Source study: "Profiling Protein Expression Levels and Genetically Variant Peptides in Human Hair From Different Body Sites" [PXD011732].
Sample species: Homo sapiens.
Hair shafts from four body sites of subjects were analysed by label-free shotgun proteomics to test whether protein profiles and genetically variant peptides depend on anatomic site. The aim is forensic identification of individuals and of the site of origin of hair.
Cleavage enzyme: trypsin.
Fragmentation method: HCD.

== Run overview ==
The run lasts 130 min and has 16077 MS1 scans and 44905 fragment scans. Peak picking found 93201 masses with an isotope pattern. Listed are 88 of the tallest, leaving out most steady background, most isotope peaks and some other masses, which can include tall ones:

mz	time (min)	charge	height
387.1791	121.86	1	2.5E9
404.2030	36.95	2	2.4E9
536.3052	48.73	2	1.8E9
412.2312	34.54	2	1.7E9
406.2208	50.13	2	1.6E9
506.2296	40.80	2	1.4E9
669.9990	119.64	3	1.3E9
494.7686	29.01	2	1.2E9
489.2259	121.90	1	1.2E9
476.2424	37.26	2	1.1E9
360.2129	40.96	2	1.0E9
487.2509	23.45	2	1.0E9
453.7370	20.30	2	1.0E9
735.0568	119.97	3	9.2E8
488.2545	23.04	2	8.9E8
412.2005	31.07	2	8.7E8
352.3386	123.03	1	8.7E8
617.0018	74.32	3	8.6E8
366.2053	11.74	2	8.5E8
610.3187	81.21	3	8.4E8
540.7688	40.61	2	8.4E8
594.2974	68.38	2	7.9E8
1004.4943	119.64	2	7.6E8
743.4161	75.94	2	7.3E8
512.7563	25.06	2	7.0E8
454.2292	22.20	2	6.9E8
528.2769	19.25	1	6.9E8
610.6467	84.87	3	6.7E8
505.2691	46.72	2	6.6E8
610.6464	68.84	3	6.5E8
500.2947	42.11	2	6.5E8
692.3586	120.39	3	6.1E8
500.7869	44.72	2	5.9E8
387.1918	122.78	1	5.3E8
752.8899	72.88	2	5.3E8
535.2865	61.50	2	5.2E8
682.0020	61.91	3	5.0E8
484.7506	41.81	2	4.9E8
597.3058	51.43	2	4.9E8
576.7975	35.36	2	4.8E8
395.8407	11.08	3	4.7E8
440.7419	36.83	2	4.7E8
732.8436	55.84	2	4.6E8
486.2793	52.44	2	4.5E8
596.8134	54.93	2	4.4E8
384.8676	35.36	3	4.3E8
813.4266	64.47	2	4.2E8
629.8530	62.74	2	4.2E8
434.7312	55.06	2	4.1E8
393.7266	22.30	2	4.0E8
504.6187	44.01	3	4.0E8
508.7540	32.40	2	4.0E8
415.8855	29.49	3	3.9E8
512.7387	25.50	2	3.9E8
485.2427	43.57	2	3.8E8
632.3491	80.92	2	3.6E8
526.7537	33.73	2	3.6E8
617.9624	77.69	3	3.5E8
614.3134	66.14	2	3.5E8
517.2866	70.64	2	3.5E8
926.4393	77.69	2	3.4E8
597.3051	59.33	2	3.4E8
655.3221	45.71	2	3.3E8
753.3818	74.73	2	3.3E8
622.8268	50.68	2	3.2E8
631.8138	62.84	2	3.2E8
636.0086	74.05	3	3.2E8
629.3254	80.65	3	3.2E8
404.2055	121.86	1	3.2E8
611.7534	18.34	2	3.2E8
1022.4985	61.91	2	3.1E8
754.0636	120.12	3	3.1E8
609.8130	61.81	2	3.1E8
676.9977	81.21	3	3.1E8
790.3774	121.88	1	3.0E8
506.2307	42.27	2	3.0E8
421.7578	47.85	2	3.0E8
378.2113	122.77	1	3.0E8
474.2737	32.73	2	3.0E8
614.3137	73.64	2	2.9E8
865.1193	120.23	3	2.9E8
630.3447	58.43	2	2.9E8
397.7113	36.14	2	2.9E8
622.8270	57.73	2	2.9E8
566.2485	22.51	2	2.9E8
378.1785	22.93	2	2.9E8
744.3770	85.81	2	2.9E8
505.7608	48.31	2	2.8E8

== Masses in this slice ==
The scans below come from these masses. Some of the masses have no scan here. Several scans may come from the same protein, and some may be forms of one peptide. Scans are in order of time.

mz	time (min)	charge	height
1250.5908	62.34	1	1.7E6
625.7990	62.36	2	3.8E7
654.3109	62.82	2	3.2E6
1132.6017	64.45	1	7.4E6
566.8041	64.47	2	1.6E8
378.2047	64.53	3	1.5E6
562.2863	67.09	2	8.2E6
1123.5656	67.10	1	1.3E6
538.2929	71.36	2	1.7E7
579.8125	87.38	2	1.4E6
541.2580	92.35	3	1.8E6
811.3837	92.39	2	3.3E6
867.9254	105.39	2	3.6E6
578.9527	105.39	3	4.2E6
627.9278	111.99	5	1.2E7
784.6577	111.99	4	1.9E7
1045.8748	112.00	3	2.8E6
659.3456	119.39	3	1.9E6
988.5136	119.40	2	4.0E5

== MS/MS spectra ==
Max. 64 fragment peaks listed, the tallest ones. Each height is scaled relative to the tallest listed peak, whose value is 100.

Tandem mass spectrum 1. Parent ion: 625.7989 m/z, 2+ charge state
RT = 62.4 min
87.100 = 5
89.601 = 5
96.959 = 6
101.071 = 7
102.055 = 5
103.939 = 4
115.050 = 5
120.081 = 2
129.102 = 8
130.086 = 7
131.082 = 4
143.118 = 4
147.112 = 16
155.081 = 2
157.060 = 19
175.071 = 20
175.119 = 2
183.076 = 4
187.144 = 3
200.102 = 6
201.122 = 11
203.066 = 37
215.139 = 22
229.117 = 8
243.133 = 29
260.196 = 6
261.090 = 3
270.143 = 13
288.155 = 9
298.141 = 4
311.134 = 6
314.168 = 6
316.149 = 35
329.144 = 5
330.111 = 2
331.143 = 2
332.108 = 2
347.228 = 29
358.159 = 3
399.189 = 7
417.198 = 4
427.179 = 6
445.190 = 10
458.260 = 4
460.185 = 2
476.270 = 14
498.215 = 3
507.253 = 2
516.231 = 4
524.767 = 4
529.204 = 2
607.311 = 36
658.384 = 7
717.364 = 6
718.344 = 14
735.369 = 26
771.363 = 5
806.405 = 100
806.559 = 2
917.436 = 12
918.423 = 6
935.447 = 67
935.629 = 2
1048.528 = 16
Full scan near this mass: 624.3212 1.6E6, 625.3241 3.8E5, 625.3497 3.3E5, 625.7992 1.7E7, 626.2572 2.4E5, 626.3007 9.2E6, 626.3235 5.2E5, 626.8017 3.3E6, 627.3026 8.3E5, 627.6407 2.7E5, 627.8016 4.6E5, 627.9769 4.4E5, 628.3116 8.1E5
Best candidate: SDLEAQMESLK [confident, 99%]
Fragment assignments:
mz,ion
101.071,imm(Q)
102.055,imm(E)
129.102,y1-H2O
130.086,y1-NH3
147.112,y1
175.071,a2
200.102,AQ internal
201.122,SL internal
203.066,b2
215.139,LE-CO internal
229.117,DL internal
243.133,LE internal
260.196,y2
261.090,ME internal
288.155,a3
298.141,b3-H2O
311.134,EAQ-H2O internal
314.168,LEA internal
316.149,b3
329.144,EAQ internal
331.143,AQM internal
347.228,y3
358.159,DLE internal
417.198,a4
427.179,b4-H2O
445.190,b4
458.260,y4-H2O
460.185,EAQM internal
476.270,y4
498.215,b5-H2O
516.231,b5
524.767,y9++
607.311,y5
717.364,y6-H2O
718.344,y6-NH3
735.369,y6
806.405,y7
917.436,y8-H2O
918.423,y8-NH3
935.447,y8
1048.528,y9

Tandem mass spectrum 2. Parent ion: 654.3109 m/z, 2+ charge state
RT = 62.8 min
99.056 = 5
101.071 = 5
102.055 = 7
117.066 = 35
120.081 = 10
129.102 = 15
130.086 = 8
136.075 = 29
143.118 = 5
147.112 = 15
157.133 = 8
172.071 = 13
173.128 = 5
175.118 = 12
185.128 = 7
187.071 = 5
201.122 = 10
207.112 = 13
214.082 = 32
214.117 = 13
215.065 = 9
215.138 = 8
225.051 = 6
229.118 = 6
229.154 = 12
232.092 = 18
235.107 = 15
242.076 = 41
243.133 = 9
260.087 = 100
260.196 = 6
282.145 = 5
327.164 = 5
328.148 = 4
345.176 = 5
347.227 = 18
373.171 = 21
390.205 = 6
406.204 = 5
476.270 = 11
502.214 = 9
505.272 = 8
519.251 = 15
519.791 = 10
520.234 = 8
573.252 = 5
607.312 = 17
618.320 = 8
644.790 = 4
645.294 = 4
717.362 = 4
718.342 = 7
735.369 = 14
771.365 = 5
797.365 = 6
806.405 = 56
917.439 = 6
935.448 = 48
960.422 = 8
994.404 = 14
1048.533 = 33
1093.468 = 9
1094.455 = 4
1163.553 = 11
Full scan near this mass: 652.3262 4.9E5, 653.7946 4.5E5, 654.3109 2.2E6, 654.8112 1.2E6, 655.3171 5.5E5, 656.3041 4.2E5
Compared with scan 1, this peptide measures about 57.02 Da heavier. Recurring here: scan 1's y2, y3, y4, y5, y6, y7, y8 and y9. Shifted by that mass: that scan's b2 to 260.087, b3 to 373.171, b4 to 502.214, b5 to 573.252.
Best candidate: (+57.02)-SDLEAQMESLK [fairly confident, 90%]
Fragment assignments:
mz,ion
101.071,imm(Q)
102.055,imm(E)
117.066,a1
129.102,y1-H2O
130.086,y1-NH3
147.112,y1
173.128,SL-CO internal
201.122,SL internal
215.138,LE-CO internal
229.118,DL internal
232.092,a2
242.076,b2-H2O
243.133,LE internal
260.087,b2
260.196,y2
345.176,a3
347.227,y3
373.171,b3
476.270,y4
502.214,b4
573.252,b5
607.312,y5
717.362,y6-H2O
718.342,y6-NH3
735.369,y6
806.405,y7
917.439,y8-H2O
935.448,y8
1048.533,y9
1163.553,y10

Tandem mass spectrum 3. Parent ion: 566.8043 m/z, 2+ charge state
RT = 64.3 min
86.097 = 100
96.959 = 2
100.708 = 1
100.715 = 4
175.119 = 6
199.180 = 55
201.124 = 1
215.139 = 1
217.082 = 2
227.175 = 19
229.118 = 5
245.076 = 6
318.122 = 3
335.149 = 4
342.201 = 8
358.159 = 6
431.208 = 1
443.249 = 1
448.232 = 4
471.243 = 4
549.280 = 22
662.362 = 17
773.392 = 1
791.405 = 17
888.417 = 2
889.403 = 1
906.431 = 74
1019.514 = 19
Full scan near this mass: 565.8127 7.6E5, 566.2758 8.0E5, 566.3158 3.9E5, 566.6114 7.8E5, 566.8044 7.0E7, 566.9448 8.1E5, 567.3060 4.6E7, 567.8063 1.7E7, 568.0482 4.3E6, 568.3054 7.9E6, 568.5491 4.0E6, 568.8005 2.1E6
Best candidate: ILDELTLC(+57.02)R [confident, 99%]
Fragment assignments:
mz,ion
86.097,imm(L/I)
175.119,y1
199.180,a2
201.124,LD-CO internal
215.139,LT internal
217.082,DE-CO internal
227.175,b2
229.118,LD internal
245.076,DE internal
318.122,y2-NH3
335.149,y2
342.201,b3
358.159,LDE internal
431.208,y3-NH3
443.249,a4
448.232,y3
471.243,b4
549.280,y4
662.362,y5
773.392,y6-H2O
791.405,y6
888.417,y7-H2O
889.403,y7-NH3
906.431,y7
1019.514,y8

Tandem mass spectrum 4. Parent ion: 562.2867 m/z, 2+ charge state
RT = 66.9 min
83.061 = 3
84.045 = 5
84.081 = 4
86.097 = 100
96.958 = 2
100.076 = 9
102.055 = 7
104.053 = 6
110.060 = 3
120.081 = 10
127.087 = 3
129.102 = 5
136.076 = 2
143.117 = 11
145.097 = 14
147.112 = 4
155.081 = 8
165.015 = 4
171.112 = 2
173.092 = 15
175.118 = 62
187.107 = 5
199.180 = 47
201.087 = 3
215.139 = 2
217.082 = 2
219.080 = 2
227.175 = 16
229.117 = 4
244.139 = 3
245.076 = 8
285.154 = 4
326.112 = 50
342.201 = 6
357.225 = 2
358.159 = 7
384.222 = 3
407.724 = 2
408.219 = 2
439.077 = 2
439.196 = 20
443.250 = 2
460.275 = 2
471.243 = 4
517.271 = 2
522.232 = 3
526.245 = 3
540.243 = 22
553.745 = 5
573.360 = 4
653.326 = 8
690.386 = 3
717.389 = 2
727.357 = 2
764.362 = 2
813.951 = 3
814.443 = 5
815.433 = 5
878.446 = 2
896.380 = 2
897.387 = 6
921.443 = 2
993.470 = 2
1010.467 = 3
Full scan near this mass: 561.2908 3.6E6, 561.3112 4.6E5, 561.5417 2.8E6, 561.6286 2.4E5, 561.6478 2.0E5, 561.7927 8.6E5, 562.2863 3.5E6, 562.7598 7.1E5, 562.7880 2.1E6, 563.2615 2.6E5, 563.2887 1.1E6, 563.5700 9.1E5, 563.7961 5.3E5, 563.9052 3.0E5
Against scan 3, this peptide measures about 9.04 Da lighter. Recurring here: that scan's b2, b3, b4 and y1. Shifted by that mass: that scan's y2 to 326.112, y3 to 439.196, y4 to 540.243, y5 to 653.326, y7 to 897.387.
Best candidate: ILDELTLC(+47.98)R [fairly confident, 90%]
Fragment assignments:
mz,ion
84.045,imm(E-H2O)
86.097,imm(L/I)
102.055,imm(E)
175.118,y1
199.180,a2
215.139,LT internal
217.082,DE-CO internal
227.175,b2
229.117,LD internal
245.076,DE internal
326.112,y2
342.201,b3
358.159,LDE internal
439.196,y3
443.250,a4
471.243,b4
522.232,y4-H2O
540.243,y4
653.326,y5
764.362,y6-H2O
897.387,y7

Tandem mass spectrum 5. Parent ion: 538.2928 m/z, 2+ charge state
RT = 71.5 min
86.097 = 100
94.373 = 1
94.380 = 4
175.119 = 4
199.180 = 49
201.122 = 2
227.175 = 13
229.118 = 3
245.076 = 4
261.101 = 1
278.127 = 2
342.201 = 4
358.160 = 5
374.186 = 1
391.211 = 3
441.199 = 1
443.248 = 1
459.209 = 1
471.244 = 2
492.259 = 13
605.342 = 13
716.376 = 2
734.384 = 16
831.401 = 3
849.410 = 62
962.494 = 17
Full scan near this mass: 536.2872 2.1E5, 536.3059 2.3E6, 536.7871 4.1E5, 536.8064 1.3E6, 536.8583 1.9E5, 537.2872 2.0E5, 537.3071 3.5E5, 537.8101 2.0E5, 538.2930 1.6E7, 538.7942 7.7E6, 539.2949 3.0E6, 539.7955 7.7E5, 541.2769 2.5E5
Against scan 3, this peptide measures about 57.02 Da lighter. Recurring here: scan 3's b2, b3, b4 and y1. Shifted by that mass: scan 3's y2 to 278.127, y3 to 391.211, y4 to 492.259, y5 to 605.342, y6 to 734.384.
Best candidate: ILDELTLCR [confident, 99%]
Fragment assignments:
mz,ion
86.097,imm(L/I)
175.119,y1
199.180,a2
201.122,LD-CO internal
227.175,b2
229.118,LD internal
245.076,DE internal
261.101,y2-NH3
278.127,y2
342.201,b3
358.160,LDE internal
374.186,y3-NH3
391.211,y3
443.248,a4
459.209,DELT internal
471.244,b4
492.259,y4
605.342,y5
716.376,y6-H2O
734.384,y6
831.401,y7-H2O
849.410,y7
962.494,y8

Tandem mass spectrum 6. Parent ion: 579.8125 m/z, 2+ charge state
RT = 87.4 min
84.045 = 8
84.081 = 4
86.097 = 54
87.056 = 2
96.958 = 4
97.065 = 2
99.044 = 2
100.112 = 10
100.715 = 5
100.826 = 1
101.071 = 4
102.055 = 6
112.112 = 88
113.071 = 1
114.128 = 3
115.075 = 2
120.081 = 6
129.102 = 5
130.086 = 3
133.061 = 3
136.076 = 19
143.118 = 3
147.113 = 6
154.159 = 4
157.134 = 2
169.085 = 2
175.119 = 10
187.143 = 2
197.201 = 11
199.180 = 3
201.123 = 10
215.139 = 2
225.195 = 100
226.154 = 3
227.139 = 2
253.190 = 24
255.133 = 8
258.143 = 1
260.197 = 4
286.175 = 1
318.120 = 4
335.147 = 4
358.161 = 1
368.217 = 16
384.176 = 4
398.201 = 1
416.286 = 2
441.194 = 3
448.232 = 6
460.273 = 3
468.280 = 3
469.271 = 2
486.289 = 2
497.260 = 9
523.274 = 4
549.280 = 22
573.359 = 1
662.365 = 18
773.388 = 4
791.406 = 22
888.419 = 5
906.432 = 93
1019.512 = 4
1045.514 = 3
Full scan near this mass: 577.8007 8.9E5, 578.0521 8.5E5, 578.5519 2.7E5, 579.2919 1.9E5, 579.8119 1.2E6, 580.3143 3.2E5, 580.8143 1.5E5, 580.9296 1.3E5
Compared with scan 3, the neutral mass is about 26.02 Da heavier. The peaks in common include that scan's y1, y2, y3, y4, y5, y6, y7 and y8. Moved by the same mass: that scan's b2 to 253.190, b3 to 368.217, b4 to 497.260.
Best candidate: (+26.02)-ILDELTLC(+57.02)R [fairly confident, 85%]; else something unlisted [doubtful, 15%]
Fragment assignments:
mz,ion
84.045,imm(E-H2O)
86.097,imm(L/I)
102.055,imm(E)
112.112,a1
175.119,y1
187.143,LT-CO internal
215.139,LT internal
225.195,a2
253.190,b2
318.120,y2-NH3
335.147,y2
358.161,LDE internal
368.217,b3
448.232,y3
497.260,b4
549.280,y4
662.365,y5
791.406,y6
888.419,y7-H2O
906.432,y7
1019.512,y8

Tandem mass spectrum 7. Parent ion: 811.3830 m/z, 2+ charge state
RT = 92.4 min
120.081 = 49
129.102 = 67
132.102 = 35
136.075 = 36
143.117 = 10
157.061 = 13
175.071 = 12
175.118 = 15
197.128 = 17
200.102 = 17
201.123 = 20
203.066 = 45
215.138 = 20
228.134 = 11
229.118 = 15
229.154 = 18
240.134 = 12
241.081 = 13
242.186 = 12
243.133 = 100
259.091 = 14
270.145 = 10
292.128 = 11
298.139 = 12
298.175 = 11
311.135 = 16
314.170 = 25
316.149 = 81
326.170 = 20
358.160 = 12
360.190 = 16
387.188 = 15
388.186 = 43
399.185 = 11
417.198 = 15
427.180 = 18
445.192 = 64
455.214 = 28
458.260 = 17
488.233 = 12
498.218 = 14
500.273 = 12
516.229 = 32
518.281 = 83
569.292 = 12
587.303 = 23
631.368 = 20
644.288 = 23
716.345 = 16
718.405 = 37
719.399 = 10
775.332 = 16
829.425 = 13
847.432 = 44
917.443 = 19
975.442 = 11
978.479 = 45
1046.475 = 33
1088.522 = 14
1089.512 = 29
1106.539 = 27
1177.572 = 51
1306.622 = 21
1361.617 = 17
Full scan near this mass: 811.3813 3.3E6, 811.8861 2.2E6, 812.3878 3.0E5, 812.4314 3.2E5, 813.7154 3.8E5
Compared with scan 1, this peptide measures about 371.17 Da heavier. The peaks in common include scan 1's b2, b3, b4 and b5. Moved by the same mass: scan 1's y1 to 518.281 (y4 here), y2 to 631.368 (y5 here), y4 to 847.432 (y7 here), y5 to 978.479 (y8 here), y6 to 1106.539 (y9 here).
Best candidate: SDLEAQMESLKEEL [confident, 99%]
Fragment assignments:
mz,ion
132.102,y1
175.071,a2
200.102,AQ internal
201.123,SL internal
203.066,b2
229.118,DL internal
241.081,EE-H2O internal
242.186,LK internal
243.133,y2-H2O
259.091,EE internal
298.139,b3-H2O
314.170,LEA internal
316.149,b3
358.160,DLE internal
387.188,KEE internal
417.198,a4
427.180,b4-H2O
445.192,b4
458.260,ESLK internal
488.233,a5
498.218,b5-H2O
500.273,y4-H2O
516.229,b5
518.281,y4
631.368,y5
644.288,b6
775.332,b7
829.425,y7-H2O
847.432,y7
978.479,y8
1088.522,y9-H2O
1089.512,y9-NH3
1106.539,y9
1177.572,y10
1306.622,y11
1361.617,b12

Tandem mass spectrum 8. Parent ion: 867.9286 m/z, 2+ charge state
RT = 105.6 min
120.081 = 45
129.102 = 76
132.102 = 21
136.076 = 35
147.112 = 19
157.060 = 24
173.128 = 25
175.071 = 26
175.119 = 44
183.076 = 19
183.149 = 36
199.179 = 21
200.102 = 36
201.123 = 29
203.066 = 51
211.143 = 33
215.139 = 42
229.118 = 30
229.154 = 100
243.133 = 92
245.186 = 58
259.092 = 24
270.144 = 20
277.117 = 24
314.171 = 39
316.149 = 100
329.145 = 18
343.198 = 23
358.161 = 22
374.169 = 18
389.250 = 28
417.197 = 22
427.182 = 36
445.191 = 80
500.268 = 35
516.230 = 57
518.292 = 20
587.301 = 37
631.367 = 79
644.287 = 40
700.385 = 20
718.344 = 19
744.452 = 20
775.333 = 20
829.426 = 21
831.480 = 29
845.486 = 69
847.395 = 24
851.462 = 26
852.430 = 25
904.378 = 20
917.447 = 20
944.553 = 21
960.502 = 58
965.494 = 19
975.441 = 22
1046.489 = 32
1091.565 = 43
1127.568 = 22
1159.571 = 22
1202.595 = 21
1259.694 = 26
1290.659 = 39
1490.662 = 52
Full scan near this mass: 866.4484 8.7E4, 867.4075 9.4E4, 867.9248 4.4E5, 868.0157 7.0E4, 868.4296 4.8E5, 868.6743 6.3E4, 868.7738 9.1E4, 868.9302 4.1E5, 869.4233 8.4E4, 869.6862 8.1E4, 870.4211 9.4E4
Compared with scan 7, the neutral mass is about 113.09 Da heavier. The peaks in common include scan 7's b2, b3, b4, b5, b6, b7 and y1. Shifted by that mass: scan 7's y4 to 631.367 (y5 here), y5 to 744.452 (y6 here), y8 to 1091.565 (y9 here), y10 to 1290.659 (y11 here).
Best candidate: SDLEAQMESLKEELL [confident, 99%]
Fragment assignments:
mz,ion
132.102,y1
175.071,a2
203.066,b2
245.186,y2
314.171,LEA internal
316.149,b3
329.145,EAQ internal
358.161,DLE internal
417.197,a4
427.182,b4-H2O
445.191,b4
500.268,LKEE internal
516.230,b5
631.367,y5
644.287,b6
744.452,y6
775.333,b7
831.480,y7
904.378,b8
1091.565,y9
1202.595,y10-NH3
1290.659,y11
1490.662,b13

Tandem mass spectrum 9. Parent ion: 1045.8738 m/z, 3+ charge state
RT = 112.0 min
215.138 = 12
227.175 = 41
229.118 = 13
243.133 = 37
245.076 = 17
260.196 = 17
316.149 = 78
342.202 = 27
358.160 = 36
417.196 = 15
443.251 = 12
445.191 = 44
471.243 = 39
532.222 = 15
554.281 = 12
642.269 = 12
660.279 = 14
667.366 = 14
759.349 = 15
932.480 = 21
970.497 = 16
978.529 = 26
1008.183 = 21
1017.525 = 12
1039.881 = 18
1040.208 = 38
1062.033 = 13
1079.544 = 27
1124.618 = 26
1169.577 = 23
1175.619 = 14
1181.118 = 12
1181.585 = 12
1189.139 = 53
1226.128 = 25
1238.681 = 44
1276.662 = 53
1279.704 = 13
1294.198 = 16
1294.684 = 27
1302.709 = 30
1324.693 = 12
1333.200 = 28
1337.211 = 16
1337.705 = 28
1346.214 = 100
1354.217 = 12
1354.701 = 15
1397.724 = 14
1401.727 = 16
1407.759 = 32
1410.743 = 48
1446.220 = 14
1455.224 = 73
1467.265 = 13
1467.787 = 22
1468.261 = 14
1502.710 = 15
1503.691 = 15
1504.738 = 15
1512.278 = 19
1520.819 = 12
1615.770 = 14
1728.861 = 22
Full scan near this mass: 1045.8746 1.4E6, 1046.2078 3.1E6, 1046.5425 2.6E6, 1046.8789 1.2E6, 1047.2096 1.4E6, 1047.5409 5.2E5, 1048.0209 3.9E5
Relative to scan 3, the neutral mass is about 2003.01 Da heavier. Recurring here: scan 3's b2, b3 and b4.
Best candidate: ILDELTLCRSDLEAQM(+15.99)ESLKEELLSLK [fairly confident, 90%]
Fragment assignments:
mz,ion
227.175,b2
260.196,y2
316.149,SDL internal
342.202,b3
358.160,LDE internal
443.251,a4
445.191,SDLE internal
471.243,b4
667.366,b6-H2O
1008.183,y26+++
1039.881,precursor-H2O+++
1040.208,precursor-NH3+++
1169.577,y20++
1226.128,y21++
1276.662,y22++
1324.693,y23-NH3++
1333.200,y23++
1354.701,b12-H2O
1397.724,y24++
1446.220,y25-H2O++
1455.224,y25++

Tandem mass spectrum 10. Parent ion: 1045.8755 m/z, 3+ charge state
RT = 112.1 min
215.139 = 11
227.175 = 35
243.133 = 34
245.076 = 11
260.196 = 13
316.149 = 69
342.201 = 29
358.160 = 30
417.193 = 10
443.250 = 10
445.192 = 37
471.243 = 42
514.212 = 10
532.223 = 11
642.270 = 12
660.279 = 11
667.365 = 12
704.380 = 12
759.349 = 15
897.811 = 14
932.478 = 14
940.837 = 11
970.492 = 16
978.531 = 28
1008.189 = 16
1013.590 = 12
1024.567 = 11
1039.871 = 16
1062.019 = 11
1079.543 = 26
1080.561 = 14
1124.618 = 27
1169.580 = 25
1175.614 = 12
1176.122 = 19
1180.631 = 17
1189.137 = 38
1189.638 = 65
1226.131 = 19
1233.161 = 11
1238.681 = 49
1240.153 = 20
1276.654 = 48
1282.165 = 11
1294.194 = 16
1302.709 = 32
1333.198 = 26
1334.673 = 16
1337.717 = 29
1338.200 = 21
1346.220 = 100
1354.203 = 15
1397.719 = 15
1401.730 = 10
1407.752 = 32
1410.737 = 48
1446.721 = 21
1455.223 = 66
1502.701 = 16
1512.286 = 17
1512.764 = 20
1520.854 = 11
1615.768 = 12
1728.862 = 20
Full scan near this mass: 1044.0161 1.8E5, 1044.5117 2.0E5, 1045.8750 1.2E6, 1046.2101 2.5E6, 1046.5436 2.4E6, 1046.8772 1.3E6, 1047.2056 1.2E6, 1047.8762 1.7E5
Same precursor as scan 9 and at about the same time. Recurring here: that scan's b4, y2, y20++, y21++, y22++, y23++, y24++ and y25++.
Best candidate: ILDELTLCRSDLEAQM(+15.99)ESLKEELLSLK [fairly confident, 90%]
Fragment assignments:
mz,ion
227.175,b2
260.196,y2
316.149,SDL internal
342.201,b3
358.160,LDE internal
443.250,a4
445.192,SDLE internal
471.243,b4
667.365,b6-H2O
1039.871,precursor-H2O+++
1169.580,y20++
1226.131,y21++
1276.654,y22++
1333.198,y23++
1397.719,y24++
1446.721,y25-NH3++
1455.223,y25++

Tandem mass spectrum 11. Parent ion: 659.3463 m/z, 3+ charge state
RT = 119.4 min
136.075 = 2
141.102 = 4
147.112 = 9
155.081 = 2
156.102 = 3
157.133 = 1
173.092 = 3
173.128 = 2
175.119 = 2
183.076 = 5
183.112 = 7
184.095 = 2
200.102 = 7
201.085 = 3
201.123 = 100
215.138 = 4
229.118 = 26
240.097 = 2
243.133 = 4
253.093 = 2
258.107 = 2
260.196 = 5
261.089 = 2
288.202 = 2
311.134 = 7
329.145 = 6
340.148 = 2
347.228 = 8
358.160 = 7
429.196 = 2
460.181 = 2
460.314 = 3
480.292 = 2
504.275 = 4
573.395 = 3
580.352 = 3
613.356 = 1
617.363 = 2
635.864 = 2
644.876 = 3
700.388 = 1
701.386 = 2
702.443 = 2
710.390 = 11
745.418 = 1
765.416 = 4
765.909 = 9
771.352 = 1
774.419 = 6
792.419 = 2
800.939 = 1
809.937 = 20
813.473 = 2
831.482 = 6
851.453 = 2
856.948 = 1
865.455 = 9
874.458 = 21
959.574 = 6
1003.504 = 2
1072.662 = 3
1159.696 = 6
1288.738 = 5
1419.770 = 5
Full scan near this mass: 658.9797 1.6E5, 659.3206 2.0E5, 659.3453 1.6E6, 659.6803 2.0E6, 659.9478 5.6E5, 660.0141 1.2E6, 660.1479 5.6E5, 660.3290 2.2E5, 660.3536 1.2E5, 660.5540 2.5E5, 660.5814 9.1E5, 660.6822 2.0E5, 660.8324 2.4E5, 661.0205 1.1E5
Best candidate: DLEAQMESLKEELLSLK [confident, 99%]
Fragment assignments:
mz,ion
147.112,y1
173.092,EA-CO internal
183.076,EA-H2O internal
200.102,AQ internal
201.085,EA internal
201.123,a2
215.138,LE-CO internal
229.118,b2
243.133,LE internal
260.196,y2
261.089,ME internal
311.134,EAQ-H2O internal
329.145,EAQ internal
340.148,b3-H2O
347.228,y3
358.160,b3
429.196,b4
460.181,EAQM internal
460.314,y4
480.292,y8++
573.395,y5
580.352,y10++
635.864,y11-H2O++
701.386,y12-H2O++
702.443,y6
710.390,y12++
765.416,y13-H2O++
765.909,y13-NH3++
774.419,y13++
800.939,y14-H2O++
809.937,y14++
813.473,y7-H2O
831.482,y7
865.455,y15-H2O++
874.458,y15++
959.574,y8
1072.662,y9
1159.696,y10
1288.738,y11
1419.770,y12

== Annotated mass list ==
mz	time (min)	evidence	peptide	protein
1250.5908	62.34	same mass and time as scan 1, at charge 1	SDLEAQMESLK	KRT33B (or a close relative)
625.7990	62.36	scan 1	SDLEAQMESLK	KRT33B (or a close relative)
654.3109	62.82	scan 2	(+57.02)-SDLEAQMESLK	KRT33B (or a close relative)
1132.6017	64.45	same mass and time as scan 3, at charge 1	ILDELTLC(+57.02)R	KRT33B (or a close relative)
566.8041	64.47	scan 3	ILDELTLC(+57.02)R	KRT33B (or a close relative)
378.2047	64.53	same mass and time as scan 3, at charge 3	ILDELTLC(+57.02)R	KRT33B (or a close relative)
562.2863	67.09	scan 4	ILDELTLC(+47.98)R	KRT33B (or a close relative)
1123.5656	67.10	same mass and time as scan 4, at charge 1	ILDELTLC(+47.98)R	KRT33B (or a close relative)
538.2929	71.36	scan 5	ILDELTLCR	KRT33B (or a close relative)
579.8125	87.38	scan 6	(+26.02)-ILDELTLC(+57.02)R	KRT33B (or a close relative)
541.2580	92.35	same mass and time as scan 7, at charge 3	SDLEAQMESLKEEL	KRT33B (or a close relative)
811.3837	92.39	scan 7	SDLEAQMESLKEEL	KRT33B (or a close relative)
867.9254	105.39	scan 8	SDLEAQMESLKEELL	KRT33B (or a close relative)
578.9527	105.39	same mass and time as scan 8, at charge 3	SDLEAQMESLKEELL	KRT33B (or a close relative)
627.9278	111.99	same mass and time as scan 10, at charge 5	ILDELTLCRSDLEAQM(+15.99)ESLKEELLSLK	KRT33B (or a close relative)
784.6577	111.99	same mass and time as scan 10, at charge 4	ILDELTLCRSDLEAQM(+15.99)ESLKEELLSLK	KRT33B (or a close relative)
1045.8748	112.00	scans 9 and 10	ILDELTLCRSDLEAQM(+15.99)ESLKEELLSLK	KRT33B (or a close relative)
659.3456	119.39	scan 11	DLEAQMESLKEELLSLK	KRT33B (or a close relative)
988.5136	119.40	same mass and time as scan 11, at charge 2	DLEAQMESLKEELLSLK	KRT33B (or a close relative)

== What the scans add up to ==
- Scans 1, 2, 3, 4, 5, 6, 7, 8, 9, 10 and 11: 6 peptides of Keratin, type I cuticular Ha3-II (KRT33B, Q14525). These scans cover residues 165-191 of its 404 residues. 1 of the peptides could also come from a close relative.